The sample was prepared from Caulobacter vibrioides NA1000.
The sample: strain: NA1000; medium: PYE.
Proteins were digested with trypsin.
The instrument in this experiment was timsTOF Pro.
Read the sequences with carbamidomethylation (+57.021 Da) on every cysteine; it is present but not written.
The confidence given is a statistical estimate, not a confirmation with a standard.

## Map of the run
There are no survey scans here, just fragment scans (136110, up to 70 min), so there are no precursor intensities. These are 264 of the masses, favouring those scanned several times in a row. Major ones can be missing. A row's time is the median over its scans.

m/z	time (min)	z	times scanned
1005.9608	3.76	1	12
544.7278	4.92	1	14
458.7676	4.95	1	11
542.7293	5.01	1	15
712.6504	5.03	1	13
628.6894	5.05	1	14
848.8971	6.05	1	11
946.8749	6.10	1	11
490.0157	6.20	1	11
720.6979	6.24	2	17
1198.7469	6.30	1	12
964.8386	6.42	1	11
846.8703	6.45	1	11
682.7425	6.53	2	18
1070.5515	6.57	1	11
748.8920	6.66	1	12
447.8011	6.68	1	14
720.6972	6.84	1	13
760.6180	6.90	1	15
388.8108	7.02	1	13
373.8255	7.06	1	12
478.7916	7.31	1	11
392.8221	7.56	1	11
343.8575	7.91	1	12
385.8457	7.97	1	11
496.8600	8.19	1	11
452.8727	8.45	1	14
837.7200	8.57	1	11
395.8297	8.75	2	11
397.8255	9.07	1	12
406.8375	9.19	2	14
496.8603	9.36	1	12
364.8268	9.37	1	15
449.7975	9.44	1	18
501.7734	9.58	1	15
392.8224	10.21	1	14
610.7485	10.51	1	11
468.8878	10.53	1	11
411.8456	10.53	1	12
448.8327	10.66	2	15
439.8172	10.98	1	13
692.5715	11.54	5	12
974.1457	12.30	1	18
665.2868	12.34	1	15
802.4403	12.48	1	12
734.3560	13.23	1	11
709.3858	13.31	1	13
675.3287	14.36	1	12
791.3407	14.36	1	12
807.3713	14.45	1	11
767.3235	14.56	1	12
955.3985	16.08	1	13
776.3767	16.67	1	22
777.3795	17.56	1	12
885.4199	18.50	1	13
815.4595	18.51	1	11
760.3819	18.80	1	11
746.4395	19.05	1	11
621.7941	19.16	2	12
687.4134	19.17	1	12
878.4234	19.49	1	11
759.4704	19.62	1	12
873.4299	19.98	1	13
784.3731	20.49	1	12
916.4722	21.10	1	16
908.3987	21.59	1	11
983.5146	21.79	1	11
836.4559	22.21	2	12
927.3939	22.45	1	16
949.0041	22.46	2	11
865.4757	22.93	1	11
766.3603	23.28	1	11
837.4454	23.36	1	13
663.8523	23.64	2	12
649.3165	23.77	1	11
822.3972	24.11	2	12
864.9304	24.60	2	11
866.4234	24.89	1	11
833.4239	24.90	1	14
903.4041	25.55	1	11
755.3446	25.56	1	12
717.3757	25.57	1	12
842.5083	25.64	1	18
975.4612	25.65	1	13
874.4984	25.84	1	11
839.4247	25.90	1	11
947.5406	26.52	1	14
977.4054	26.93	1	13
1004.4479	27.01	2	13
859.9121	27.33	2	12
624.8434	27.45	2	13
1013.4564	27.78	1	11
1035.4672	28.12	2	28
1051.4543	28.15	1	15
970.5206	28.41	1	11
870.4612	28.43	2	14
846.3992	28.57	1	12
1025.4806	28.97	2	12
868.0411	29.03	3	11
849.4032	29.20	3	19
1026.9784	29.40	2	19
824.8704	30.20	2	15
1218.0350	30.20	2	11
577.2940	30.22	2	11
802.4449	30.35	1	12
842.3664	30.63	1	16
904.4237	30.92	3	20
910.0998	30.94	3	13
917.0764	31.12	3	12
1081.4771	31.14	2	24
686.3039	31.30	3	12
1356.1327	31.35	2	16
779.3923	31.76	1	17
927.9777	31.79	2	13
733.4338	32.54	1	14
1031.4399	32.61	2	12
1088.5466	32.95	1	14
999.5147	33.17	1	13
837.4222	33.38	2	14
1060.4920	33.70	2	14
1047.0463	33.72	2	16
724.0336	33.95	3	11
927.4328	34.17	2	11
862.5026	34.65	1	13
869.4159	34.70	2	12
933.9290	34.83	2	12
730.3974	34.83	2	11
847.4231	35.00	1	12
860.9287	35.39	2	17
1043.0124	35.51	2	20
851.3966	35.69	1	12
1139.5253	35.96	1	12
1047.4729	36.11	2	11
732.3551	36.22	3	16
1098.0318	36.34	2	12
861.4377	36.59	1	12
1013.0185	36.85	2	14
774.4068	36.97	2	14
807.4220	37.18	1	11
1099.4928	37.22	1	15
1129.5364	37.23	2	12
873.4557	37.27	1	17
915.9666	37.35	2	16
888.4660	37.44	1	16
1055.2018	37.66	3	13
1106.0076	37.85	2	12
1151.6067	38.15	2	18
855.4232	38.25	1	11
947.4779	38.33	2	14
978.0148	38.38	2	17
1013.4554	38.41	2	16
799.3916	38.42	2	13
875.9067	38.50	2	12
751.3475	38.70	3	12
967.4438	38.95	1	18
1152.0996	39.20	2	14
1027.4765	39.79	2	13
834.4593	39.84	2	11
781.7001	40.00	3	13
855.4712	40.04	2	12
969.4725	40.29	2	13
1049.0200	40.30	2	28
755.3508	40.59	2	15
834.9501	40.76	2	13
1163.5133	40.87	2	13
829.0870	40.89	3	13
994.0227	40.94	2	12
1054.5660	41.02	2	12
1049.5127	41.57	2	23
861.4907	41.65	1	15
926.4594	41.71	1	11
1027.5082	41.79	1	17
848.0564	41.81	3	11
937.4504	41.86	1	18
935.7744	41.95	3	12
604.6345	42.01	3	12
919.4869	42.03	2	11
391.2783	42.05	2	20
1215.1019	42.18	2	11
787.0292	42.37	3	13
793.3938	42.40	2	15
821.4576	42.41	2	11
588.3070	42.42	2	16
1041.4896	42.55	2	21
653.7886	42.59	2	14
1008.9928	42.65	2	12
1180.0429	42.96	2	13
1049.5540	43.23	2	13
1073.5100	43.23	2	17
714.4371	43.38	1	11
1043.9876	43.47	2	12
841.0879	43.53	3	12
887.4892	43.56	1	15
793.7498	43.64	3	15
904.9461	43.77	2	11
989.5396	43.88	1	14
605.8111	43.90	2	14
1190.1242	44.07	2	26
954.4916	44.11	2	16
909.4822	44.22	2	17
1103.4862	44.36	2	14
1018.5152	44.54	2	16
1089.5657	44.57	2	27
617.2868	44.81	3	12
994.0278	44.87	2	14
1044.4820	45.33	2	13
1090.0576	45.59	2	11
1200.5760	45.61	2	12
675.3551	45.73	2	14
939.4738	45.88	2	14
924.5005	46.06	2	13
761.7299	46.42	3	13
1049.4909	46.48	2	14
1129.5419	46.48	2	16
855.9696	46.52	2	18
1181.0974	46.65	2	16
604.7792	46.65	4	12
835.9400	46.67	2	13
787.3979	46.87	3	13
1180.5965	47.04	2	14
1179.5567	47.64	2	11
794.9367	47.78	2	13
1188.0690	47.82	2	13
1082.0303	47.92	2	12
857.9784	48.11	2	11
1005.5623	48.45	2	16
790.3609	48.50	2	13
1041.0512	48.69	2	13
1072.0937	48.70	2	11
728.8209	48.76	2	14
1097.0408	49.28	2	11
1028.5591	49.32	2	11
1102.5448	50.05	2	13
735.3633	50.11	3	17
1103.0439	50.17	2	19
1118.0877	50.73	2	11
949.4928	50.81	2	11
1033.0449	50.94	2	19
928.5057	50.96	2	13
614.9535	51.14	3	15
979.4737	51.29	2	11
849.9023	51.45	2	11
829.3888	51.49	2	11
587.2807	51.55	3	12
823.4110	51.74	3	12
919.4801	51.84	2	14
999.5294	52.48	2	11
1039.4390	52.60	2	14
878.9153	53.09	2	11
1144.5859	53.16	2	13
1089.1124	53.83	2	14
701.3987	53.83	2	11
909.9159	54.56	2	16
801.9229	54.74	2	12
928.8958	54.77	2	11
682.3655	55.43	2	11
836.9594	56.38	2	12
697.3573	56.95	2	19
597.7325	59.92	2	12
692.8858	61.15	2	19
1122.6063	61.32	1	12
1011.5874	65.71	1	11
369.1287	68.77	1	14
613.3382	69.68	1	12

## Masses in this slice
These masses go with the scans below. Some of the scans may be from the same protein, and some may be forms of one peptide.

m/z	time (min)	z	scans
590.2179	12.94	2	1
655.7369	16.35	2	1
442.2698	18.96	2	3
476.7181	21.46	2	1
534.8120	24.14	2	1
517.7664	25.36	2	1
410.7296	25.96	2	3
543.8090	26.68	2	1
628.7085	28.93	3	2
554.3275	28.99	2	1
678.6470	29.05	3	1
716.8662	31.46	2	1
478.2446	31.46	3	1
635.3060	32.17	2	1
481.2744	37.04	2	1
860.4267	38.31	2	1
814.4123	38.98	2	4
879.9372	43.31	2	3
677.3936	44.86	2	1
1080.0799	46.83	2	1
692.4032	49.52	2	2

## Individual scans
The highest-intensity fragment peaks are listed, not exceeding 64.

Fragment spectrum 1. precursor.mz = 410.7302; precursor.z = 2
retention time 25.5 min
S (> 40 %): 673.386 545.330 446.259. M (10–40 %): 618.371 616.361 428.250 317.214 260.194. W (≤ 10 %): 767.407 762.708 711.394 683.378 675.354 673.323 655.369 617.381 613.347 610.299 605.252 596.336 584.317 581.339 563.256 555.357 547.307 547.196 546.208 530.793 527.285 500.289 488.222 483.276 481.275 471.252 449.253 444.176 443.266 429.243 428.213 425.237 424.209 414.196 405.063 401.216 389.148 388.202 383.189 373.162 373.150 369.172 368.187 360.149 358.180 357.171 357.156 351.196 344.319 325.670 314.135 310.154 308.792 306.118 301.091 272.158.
Shortlist:
#1 FGAVEGLK, almost certain, 99%
Ions assigned: 260.194 -> y2 +LK, 317.214 -> y3 +G, 446.259 -> y4 +E, 545.330 -> y5 +V, 616.361 -> y6 +A, 673.386 -> y7 +G, 428.250 -> y4-H2O, 655.369 -> y7-H2O

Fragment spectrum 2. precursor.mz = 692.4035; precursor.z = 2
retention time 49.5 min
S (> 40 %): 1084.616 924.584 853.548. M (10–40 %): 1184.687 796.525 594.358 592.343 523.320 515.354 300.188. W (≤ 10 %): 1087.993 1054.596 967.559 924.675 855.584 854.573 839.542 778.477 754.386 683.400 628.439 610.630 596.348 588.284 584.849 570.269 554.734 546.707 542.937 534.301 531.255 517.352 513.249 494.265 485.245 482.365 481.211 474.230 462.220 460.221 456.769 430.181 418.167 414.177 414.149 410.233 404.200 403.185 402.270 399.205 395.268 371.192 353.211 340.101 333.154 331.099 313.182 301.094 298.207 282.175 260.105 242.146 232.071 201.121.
Shortlist:
#1 SLVCAGPALLAIAK, almost certain, 99%
Ions assigned: 402.270 -> y4, 515.354 -> y5 +L, 628.439 -> y6 +L, 796.525 -> y8 +PA, 853.548 -> y9 +G, 924.584 -> y10 +A, 1084.616 -> y11 +C, 592.343 -> y12 2+ +V, 201.121 -> b2 +SL, 300.188 -> b3 +V, 460.221 -> b4 +C, 531.255 -> b5 +A, 588.284 -> b6 +G, 534.301 -> y11-NH3 2+, 513.249 -> b5-H2O, 570.269 -> b6-H2O, 683.400 -> precursor-H2O 2+, 260.105 -> int(VC)

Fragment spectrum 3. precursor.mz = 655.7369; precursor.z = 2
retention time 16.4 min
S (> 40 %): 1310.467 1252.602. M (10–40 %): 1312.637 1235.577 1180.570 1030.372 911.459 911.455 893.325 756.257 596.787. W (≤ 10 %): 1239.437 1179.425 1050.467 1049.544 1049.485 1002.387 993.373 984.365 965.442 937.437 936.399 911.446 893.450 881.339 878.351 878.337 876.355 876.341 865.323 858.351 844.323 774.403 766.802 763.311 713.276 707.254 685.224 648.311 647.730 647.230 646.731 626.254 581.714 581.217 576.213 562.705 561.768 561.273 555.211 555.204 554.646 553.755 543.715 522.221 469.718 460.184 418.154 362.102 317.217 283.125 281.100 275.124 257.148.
Shortlist:
#1 ADMDDHAHHMM, almost certain, 99%
Ions assigned: 281.100 -> y2 +MM, 418.154 -> y3 +H, 555.211 -> y4 +H, 626.254 -> y5 +A, 763.311 -> y6 +H, 878.337 -> y7 +D, 993.373 -> y8 +D, 562.705 -> y9 2+ +M, 1239.437 -> y10 +D, 685.224 -> b6, 756.257 -> b7 +A, 893.325 -> b8 +H, 1030.372 -> b9 +H, 581.217 -> b10 2+ +M, 865.323 -> a8, 1002.387 -> a9, 646.731 -> precursor-H2O 2+, 647.230 -> precursor-NH3 2+, 1310.467 -> precursor, 362.102 -> int(DMD), 581.714 -> b10 2+ 13C, 647.730 -> precursor-NH3 2+ 13C

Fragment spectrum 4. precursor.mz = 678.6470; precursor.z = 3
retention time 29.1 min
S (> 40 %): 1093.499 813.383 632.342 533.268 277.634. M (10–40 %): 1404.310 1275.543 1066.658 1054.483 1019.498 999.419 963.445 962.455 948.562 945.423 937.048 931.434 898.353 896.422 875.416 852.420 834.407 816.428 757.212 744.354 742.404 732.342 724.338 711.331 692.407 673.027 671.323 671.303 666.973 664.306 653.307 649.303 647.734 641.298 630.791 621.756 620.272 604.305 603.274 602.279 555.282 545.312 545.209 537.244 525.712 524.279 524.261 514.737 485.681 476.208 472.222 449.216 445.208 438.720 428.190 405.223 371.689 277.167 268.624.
Shortlist:
#1 APGGTWTAAQMSDQVEQTR, highly likely, 90%
Ions assigned: 533.268 -> y4, 632.342 -> y5 +V, 875.416 -> y7 +DQ, 962.455 -> y8 +S, 1093.499 -> y9 +M, 671.323 -> b7, 813.383 -> b9 +AA, 371.689 -> y6-H2O 2+, 945.423 -> y8-NH3, 602.279 -> y10-H2O 2+, 1275.543 -> y11-NH3, 653.307 -> b7-H2O, 724.338 -> b8-H2O, 1054.483 -> b11-H2O

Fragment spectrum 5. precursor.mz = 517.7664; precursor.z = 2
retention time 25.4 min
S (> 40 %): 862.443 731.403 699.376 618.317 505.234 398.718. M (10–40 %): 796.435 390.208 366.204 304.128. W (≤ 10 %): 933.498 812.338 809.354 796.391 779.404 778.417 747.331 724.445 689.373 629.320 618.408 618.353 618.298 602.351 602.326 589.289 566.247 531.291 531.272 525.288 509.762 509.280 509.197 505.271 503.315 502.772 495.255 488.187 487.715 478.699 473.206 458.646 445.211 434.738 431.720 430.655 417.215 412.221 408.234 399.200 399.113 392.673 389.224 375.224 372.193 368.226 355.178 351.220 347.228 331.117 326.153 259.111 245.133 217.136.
Shortlist:
#1 TAMLIDGSAR, almost certain, 99%
Ions assigned: 390.208 -> y4, 505.234 -> y5 +D, 618.317 -> y6 +I, 731.403 -> y7 +L, 366.204 -> y7 2+, 862.443 -> y8 +M, 431.720 -> y8 2+, 304.128 -> b3 +TAM, 417.215 -> b4 +L, 372.193 -> y4-H2O, 399.200 -> b4-H2O, 217.136 -> int(ML-CO), 245.133 -> int(ML)

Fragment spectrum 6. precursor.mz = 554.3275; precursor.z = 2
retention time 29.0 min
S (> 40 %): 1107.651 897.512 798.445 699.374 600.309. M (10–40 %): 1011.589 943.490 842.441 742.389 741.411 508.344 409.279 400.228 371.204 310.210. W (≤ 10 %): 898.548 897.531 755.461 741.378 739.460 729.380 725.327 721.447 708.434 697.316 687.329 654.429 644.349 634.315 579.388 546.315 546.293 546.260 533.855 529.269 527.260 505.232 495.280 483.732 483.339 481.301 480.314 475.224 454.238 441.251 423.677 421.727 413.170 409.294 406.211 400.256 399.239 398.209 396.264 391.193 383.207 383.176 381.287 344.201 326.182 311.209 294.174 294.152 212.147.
Shortlist:
#1 PLVVVAEGPAR, almost certain, 99%
Ions assigned: 400.228 -> y4, 529.269 -> y5 +E, 600.309 -> y6 +A, 699.374 -> y7 +V, 798.445 -> y8 +V, 897.512 -> y9 +V, 310.210 -> b3 +PLV, 409.279 -> b4 +V, 508.344 -> b5 +V, 579.388 -> b6 +A, 708.434 -> b7 +E, 326.182 -> y3-NH3, 383.207 -> y4-NH3, 381.287 -> a4, 1107.651 -> precursor

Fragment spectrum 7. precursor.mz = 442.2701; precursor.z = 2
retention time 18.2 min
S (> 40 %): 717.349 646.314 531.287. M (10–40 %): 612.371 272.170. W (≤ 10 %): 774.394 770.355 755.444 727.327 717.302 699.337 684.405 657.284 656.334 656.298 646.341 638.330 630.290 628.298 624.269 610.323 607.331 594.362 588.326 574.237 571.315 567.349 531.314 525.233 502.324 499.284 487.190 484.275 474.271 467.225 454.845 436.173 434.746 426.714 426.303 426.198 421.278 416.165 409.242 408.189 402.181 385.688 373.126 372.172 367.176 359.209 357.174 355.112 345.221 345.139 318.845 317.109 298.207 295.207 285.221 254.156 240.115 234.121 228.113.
Shortlist:
#1 KAIIADPR, highly likely, 95%
Ions assigned: 272.170 -> y2 +PR, 571.315 -> y5 +IAD, 684.405 -> y6 +I, 755.444 -> y7 +A, 426.303 -> b4, 612.371 -> b6 +AD, 594.362 -> b6-H2O

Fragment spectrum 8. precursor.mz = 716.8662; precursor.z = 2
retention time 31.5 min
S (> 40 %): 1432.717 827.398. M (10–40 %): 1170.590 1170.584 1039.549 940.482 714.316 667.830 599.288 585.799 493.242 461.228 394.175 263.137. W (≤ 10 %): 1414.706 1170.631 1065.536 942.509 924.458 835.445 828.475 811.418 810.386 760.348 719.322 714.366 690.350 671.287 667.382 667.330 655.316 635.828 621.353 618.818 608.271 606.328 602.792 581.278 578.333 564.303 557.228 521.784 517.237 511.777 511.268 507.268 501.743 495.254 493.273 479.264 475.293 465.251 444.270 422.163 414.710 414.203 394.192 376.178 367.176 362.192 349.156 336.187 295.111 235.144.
Shortlist:
#1 VYMVLIDHTGER, almost certain, 99%
Ions assigned: 599.288 -> y5, 714.316 -> y6 +D, 827.398 -> y7 +I, 414.203 -> y7 2+, 940.482 -> y8 +L, 1039.549 -> y9 +V, 1170.590 -> y10 +M, 585.799 -> y10 2+, 667.330 -> y11 2+ +Y, 263.137 -> b2 +VY, 394.175 -> b3 +M, 493.242 -> b4 +V, 606.328 -> b5 +L, 581.278 -> y5-H2O, 511.268 -> y9-H2O 2+, 235.144 -> a2, 465.251 -> a4, 578.333 -> a5, 1432.717 -> precursor, 295.111 -> int(YM), 667.830 -> y11 2+ 13C

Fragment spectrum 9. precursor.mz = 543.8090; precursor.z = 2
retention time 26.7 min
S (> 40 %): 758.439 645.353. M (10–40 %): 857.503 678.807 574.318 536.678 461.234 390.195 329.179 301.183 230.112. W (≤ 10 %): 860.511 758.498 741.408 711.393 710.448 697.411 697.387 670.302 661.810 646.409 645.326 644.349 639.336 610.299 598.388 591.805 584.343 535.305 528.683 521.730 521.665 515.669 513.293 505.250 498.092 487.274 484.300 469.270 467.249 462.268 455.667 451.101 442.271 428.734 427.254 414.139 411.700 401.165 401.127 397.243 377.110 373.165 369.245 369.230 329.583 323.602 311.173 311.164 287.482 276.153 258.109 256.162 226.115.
Shortlist:
#1 TGAVIALANKE, almost certain, 99%
Ions assigned: 276.153 -> y2 +KE, 390.195 -> y3 +N, 461.234 -> y4 +A, 574.318 -> y5 +L, 645.353 -> y6 +A, 758.439 -> y7 +I, 857.503 -> y8 +V, 230.112 -> b3 +TGA, 329.179 -> b4 +V, 442.271 -> b5 +I, 513.293 -> b6 +A, 697.411 -> b8 +LA, 373.165 -> y3-NH3, 741.408 -> y7-NH3, 311.173 -> b4-H2O, 301.183 -> a4, 256.162 -> int(ALA), 369.245 -> int(IALA)

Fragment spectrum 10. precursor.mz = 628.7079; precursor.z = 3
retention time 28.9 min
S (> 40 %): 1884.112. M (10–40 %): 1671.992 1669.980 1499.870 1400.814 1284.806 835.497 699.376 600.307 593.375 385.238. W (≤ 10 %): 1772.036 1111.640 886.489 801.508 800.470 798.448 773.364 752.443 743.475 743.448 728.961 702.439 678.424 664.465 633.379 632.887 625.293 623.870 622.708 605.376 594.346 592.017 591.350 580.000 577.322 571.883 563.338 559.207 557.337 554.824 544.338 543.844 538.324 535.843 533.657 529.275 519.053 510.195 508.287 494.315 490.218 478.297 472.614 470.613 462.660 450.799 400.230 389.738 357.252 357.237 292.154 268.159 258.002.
Compared with scan 6, this peptide measures about 776.46 Da heavier. The peaks in common include scan 6's y4, y5, y6, y7 and y8. Moved by the same mass: that scan's b5 to 1284.806 (b12 here).
Shortlist:
#1 LTAVVHRPLVVVAEGPAR, almost certain, 99%
Ions assigned: 400.230 -> y4, 529.275 -> y5 +E, 600.307 -> y6 +A, 699.376 -> y7 +V, 798.448 -> y8 +V, 1400.814 -> y13, 1499.870 -> y14 +V, 1669.980 -> y16 +AV, 835.497 -> y16 2+, 385.238 -> b4, 494.315 -> b9 2+, 543.844 -> b10 2+ +V, 593.375 -> b11 2+ +V, 1284.806 -> b12 +V, 678.424 -> b13 2+ +A, 623.870 -> y12-NH3 2+, 622.708 -> precursor-H2O 3+, 1884.112 -> precursor

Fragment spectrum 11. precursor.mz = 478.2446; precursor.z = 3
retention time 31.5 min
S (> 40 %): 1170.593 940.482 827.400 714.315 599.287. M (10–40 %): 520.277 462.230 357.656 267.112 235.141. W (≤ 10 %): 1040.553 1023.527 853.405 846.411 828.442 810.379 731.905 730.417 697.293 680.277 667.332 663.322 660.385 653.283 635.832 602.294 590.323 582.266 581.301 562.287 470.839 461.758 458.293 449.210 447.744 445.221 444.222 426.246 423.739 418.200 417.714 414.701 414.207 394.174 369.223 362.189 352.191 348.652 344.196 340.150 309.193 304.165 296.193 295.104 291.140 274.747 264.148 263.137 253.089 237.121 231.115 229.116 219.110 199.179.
Same neutral mass as scan 8, at another charge and at about the same time. Recurring here: scan 8's b3, y5, y6, y7, y7 2+, y8, y10 and y11 2+.
Shortlist:
#1 VYMVLIDHTGER, almost certain, 99%
Ions assigned: 304.165 -> y2 +ER, 462.230 -> y4 +TG, 599.287 -> y5 +H, 714.315 -> y6 +D, 357.656 -> y6 2+, 827.400 -> y7 +I, 414.207 -> y7 2+, 940.482 -> y8 +L, 520.277 -> y9 2+ +V, 1170.593 -> y10 +M, 667.332 -> y11 2+ +Y, 445.221 -> y11 3+, 263.137 -> b2 +VY, 394.174 -> b3 +M, 444.222 -> y4-H2O, 582.266 -> y5-NH3, 291.140 -> y5-H2O 2+, 697.293 -> y6-NH3, 348.652 -> y6-H2O 2+, 810.379 -> y7-NH3, 235.141 -> a2, 229.116 -> int(ID), 231.115 -> int(MV)

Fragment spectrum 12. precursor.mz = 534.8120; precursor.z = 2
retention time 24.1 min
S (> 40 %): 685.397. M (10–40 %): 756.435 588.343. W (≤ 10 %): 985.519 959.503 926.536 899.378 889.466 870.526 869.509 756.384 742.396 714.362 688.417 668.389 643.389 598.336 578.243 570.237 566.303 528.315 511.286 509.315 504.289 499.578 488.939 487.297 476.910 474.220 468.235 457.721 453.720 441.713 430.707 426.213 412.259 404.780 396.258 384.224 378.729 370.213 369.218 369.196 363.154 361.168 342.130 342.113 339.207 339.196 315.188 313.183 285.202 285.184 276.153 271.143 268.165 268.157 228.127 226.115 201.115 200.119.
Shortlist:
#1 AAGLAPTVAAAR, almost certain, 99%
Ions assigned: 487.297 -> y5, 588.343 -> y6 +T, 685.397 -> y7 +P, 756.435 -> y8 +A, 869.509 -> y9 +L, 926.536 -> y10 +G, 313.183 -> b4, 384.224 -> b5 +A, 370.213 -> y8-NH3 2+, 511.286 -> int(PTVAAA)

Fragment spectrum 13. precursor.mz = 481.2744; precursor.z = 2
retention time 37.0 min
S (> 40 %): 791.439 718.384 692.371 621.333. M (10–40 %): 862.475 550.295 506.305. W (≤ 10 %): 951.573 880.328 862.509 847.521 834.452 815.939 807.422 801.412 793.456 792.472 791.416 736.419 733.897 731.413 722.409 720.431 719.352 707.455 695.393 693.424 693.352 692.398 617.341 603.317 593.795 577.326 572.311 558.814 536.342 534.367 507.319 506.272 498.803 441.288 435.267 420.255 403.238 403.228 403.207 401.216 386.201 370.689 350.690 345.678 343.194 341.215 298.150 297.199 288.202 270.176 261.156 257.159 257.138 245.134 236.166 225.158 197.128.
Shortlist:
#1 VAVAAFLDR, almost certain, 99%
Ions assigned: 403.228 -> y3 +LDR, 550.295 -> y4 +F, 621.333 -> y5 +A, 692.371 -> y6 +A, 791.439 -> y7 +V, 862.475 -> y8 +A, 341.215 -> b4, 386.201 -> y3-NH3, 603.317 -> y5-H2O

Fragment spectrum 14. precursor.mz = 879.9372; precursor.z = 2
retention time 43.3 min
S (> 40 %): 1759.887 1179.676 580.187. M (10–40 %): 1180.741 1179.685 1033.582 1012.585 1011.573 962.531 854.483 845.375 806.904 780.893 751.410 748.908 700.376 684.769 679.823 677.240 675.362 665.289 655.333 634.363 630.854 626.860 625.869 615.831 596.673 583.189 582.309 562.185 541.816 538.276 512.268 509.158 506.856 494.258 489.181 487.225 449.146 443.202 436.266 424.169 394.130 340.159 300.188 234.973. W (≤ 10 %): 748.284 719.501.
Shortlist:
#1 MMMDAPAPLDANAIVAK, more likely than not, 70%
Ions assigned: 1011.573 -> y10, 541.816 -> y11 2+ +A, 1179.676 -> y12 +P, 625.869 -> y13 2+ +A, 394.130 -> b3 +MMM, 509.158 -> b4 +D, 580.187 -> b5 +A, 677.240 -> b6 +P, 748.284 -> b7 +A, 300.188 -> y3-NH3, 562.185 -> b5-H2O

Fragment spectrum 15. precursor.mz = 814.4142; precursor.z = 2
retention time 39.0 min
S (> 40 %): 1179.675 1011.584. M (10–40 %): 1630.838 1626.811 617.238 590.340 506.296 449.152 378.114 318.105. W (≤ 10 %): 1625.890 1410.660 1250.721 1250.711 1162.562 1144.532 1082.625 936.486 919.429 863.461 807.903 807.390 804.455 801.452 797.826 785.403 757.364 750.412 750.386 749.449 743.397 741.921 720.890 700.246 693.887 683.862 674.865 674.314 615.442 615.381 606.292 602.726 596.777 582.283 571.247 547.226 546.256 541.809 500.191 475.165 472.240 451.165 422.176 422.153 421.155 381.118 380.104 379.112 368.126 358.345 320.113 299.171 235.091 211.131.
Shortlist:
#1 MMDAPAPLDANAIVAK, highly likely, 90%
Ions assigned: 615.381 -> y6, 801.452 -> y8 +DA, 1011.584 -> y10 +PL, 506.296 -> y10 2+, 1082.625 -> y11 +A, 541.809 -> y11 2+, 1179.675 -> y12 +P, 590.340 -> y12 2+, 1250.711 -> y13 +A, 378.114 -> b3 +MMD, 449.152 -> b4 +A, 617.238 -> b6 +PA, 1410.660 -> b14, 674.865 -> y14-NH3 2+, 235.091 -> a2, 421.155 -> a4, 299.171 -> int(NAI)

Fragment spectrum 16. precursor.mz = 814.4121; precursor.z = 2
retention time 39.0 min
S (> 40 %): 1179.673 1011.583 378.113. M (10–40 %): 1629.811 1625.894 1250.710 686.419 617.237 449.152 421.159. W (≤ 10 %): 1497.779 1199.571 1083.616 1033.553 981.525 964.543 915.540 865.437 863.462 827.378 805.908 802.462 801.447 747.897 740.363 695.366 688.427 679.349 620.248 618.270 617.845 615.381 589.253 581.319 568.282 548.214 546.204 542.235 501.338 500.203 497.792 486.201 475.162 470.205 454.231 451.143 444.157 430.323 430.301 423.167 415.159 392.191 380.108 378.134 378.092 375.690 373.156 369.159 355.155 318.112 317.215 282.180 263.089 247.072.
Same precursor as scan 15 and at about the same time. Shared peaks include that scan's b3, b4, b6, y6, y8, y10, y12 and y13.
Shortlist:
#1 MMDAPAPLDANAIVAK, almost certain, 99%
Ions assigned: 317.215 -> y3 +VAK, 430.301 -> y4 +I, 501.338 -> y5 +A, 615.381 -> y6 +N, 686.419 -> y7 +A, 801.447 -> y8 +D, 1011.583 -> y10 +PL, 1179.673 -> y12 +PA, 1250.710 -> y13 +A, 263.089 -> b2 +MM, 378.113 -> b3 +D, 449.152 -> b4 +A, 546.204 -> b5 +P, 617.237 -> b6 +A, 827.378 -> b8 +PL, 421.159 -> a4, 805.908 -> precursor-NH3 2+, 282.180 -> int(APL), 318.112 -> int(MDA)

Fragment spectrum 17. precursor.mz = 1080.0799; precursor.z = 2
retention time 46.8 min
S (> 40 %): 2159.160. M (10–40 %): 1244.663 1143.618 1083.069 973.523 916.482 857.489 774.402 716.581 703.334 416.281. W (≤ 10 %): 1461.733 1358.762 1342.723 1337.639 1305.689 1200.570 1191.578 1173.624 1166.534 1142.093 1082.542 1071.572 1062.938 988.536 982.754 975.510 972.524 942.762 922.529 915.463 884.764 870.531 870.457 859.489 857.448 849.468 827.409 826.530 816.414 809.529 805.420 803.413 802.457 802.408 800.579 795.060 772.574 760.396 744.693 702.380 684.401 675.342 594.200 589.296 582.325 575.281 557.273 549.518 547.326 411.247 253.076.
Shortlist:
#1 VNPYTGAVLGTTQPGGVMGVIK, highly likely, 90%
Ions assigned: 416.281 -> y4, 547.326 -> y5 +M, 857.489 -> y9, 1244.663 -> y13, 973.523 -> y20 2+, 575.281 -> b5, 703.334 -> b7 +GA, 802.408 -> b8 +V, 916.482 -> y19-NH3 2+, 557.273 -> b5-H2O, 675.342 -> a7, 1071.572 -> precursor-NH3 2+, 2159.160 -> precursor, 589.296 -> int(PYTGAV), 803.413 -> b8 13C

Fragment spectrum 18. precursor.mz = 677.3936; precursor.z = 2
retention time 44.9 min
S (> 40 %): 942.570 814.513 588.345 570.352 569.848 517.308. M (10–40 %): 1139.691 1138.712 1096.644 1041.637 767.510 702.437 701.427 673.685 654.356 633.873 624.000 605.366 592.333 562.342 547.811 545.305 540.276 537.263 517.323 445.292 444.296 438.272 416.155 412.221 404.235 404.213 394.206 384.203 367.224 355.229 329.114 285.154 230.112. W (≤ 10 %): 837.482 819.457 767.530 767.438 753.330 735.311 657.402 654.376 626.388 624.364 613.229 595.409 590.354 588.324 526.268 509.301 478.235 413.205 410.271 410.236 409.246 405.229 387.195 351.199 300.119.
Shortlist:
#1 SGAPVQILALTAGR, almost certain, 99%
Ions assigned: 517.308 -> y5, 588.345 -> y6 +A, 701.427 -> y7 +L, 814.513 -> y8 +I, 942.570 -> y9 +Q, 1041.637 -> y10 +V, 569.848 -> y11 2+ +P, 605.366 -> y12 2+ +A, 633.873 -> y13 2+ +G, 412.221 -> b5, 540.276 -> b6 +Q, 837.482 -> b9 +ILA, 387.195 -> y4-NH3, 394.206 -> b5-H2O, 230.112 -> int(TAG), 438.272 -> int(PVQI), 570.352 -> y11 2+ 13C

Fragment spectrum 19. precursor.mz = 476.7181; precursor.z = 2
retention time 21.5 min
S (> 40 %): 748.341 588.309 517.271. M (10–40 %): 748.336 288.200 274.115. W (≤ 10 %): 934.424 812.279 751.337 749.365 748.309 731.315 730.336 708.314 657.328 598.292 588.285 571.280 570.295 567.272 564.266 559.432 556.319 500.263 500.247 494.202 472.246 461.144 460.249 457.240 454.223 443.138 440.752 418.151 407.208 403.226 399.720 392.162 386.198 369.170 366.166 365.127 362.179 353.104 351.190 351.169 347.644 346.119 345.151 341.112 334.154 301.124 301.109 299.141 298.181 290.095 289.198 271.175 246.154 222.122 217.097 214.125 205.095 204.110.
Shortlist:
#1 GFCAGGDIR, almost certain, 99%
Ions assigned: 288.200 -> y2 +IR, 403.226 -> y3 +D, 460.249 -> y4 +G, 517.271 -> y5 +G, 588.309 -> y6 +A, 748.341 -> y7 +C, 205.095 -> b2 +GF, 365.127 -> b3 +C, 271.175 -> y2-NH3, 386.198 -> y3-NH3, 500.247 -> y5-NH3, 570.295 -> y6-H2O, 571.280 -> y6-NH3, 730.336 -> y7-H2O, 731.315 -> y7-NH3, 366.166 -> y7-NH3 2+, 418.151 -> b4-H2O, 346.119 -> int(CAGG)

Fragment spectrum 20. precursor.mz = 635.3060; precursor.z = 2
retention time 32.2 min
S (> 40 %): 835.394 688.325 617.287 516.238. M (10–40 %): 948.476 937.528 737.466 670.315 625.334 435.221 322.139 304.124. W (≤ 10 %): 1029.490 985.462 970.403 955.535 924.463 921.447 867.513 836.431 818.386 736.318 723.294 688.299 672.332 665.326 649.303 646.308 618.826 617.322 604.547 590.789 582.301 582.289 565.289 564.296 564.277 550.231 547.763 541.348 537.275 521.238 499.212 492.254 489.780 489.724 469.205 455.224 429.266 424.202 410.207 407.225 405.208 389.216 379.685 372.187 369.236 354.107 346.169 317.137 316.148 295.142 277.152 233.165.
Shortlist:
#1 ASYLFATPEDR, almost certain, 99%
Ions assigned: 516.238 -> y4, 617.287 -> y5 +T, 688.325 -> y6 +A, 835.394 -> y7 +F, 948.476 -> y8 +L, 322.139 -> b3 +ASY, 435.221 -> b4 +L, 582.289 -> b5 +F, 499.212 -> y4-NH3, 670.315 -> y6-H2O, 547.763 -> y9-NH3 2+, 590.789 -> y10-H2O 2+, 304.124 -> b3-H2O, 564.277 -> b5-H2O, 407.225 -> a4, 277.152 -> int(YL)

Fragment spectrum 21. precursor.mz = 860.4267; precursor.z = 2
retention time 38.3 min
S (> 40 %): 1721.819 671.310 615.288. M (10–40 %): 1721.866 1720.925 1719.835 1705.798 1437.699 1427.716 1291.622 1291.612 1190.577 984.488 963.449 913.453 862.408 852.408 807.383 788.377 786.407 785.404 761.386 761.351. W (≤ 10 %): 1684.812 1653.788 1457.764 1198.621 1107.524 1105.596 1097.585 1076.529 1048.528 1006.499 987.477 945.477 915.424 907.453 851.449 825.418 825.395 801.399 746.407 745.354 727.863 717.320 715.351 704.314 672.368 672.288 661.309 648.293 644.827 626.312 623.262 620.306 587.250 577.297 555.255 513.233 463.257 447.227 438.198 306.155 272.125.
Shortlist:
#1 YVDGSTLAQLGPPDMR, almost certain, 99%
Ions assigned: 306.155 -> y2 +MR, 615.288 -> y5 +PPD, 785.404 -> y7 +LG, 913.453 -> y8 +Q, 984.488 -> y9 +A, 1097.585 -> y10 +L, 1198.621 -> y11 +T, 623.262 -> b6, 807.383 -> b8 +LA, 1048.528 -> b10 +QL, 1719.835 -> precursor, 272.125 -> int(VDG)

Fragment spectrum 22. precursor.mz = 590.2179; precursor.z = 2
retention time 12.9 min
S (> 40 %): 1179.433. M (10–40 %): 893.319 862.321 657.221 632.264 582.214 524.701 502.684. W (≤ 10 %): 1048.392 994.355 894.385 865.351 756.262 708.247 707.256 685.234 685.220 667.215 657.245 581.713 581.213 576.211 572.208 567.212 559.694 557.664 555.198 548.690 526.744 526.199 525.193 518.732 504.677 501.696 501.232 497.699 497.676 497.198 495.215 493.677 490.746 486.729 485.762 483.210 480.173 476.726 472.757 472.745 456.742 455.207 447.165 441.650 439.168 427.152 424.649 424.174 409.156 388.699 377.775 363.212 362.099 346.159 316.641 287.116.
Relative to scan 3, the neutral mass is about 131.04 Da lighter. The peaks in common include scan 3's b6, b7 and b8. Shifted by that mass: that scan's y3 to 287.116 (y2 here), y4 to 424.174 (y3 here), y5 to 495.215 (y4 here), y6 to 632.264 (y5 here), y8 to 862.321 (y7 here).
Shortlist:
#1 ADMDDHAHHM, almost certain, 99%
Ions assigned: 287.116 -> y2 +HM, 424.174 -> y3 +H, 495.215 -> y4 +A, 632.264 -> y5 +H, 316.641 -> y5 2+, 862.321 -> y7 +DD, 685.220 -> b6, 756.262 -> b7 +A, 893.319 -> b8 +H, 447.165 -> b8 2+, 667.215 -> b6-H2O, 581.213 -> precursor-H2O 2+, 581.713 -> precursor-NH3 2+, 1179.433 -> precursor, 346.159 -> int(HAH), 362.099 -> int(DMD)

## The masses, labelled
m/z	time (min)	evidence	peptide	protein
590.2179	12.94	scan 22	ADMDDHAHHM	PiuB-related membrane protein (A0A0H3CDU1)
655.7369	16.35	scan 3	ADMDDHAHHMM	PiuB-related membrane protein (A0A0H3CDU1)
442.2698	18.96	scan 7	KAIIADPR	3-hydroxyisobutyryl-CoA hydrolase (A0A0H3C7V7)
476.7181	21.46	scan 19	GFCAGGDIR	3-hydroxyisobutyryl-CoA hydrolase (A0A0H3C7V7)
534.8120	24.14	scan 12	AAGLAPTVAAAR	dxr
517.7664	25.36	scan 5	TAMLIDGSAR	dxr
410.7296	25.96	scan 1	FGAVEGLK	3-hydroxyisobutyryl-CoA hydrolase (A0A0H3C7V7)
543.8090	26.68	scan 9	TGAVIALANKE	dxr
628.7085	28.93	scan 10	LTAVVHRPLVVVAEGPAR	PiuB-related membrane protein (A0A0H3CDU1)
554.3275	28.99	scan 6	PLVVVAEGPAR	PiuB-related membrane protein (A0A0H3CDU1)
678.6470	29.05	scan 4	APGGTWTAAQMSDQVEQTR	PiuB-related membrane protein (A0A0H3CDU1)
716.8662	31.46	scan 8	VYMVLIDHTGER	3-hydroxyisobutyryl-CoA hydrolase (A0A0H3C7V7)
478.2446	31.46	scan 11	VYMVLIDHTGER	3-hydroxyisobutyryl-CoA hydrolase (A0A0H3C7V7)
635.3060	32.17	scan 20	ASYLFATPEDR	dxr
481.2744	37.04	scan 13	VAVAAFLDR	dxr
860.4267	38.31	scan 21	YVDGSTLAQLGPPDMR	dxr
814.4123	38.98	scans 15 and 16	MMDAPAPLDANAIVAK	PiuB-related membrane protein (A0A0H3CDU1)
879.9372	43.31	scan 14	MMMDAPAPLDANAIVAK (uncertain)	PiuB-related membrane protein (A0A0H3CDU1), if the peptide is right
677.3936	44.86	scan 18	SGAPVQILALTAGR	dxr
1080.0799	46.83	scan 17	VNPYTGAVLGTTQPGGVMGVIK	PiuB-related membrane protein (A0A0H3CDU1)
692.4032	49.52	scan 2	SLVCAGPALLAIAK	dxr

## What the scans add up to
- Scans 1, 7, 8, 11 and 19: 4 peptides of 3-hydroxyisobutyryl-CoA hydrolase (CCNA_01414, A0A0H3C7V7). These scans cover residues 50-70 and 188-203 of its 350 residues.
- Scans 2, 5, 9, 12, 13, 18, 20 and 21: 8 peptides of 1-deoxy-D-xylulose 5-phosphate reductoisomerase (dxr, B8GWR7). These scans cover residues 30-43, 107-143, 228-238, 255-270, 334-342 and 376-385 of its 399 residues.
- Scans 3, 4, 6, 10, 15, 16, 17 and 22: 7 peptides of PiuB-related membrane protein (CCNA_03616, A0A0H3CDU1). These scans cover residues 51-68, 114-135, 276-302 and 319-337 of its 470 residues. Scan 14 may belong here too.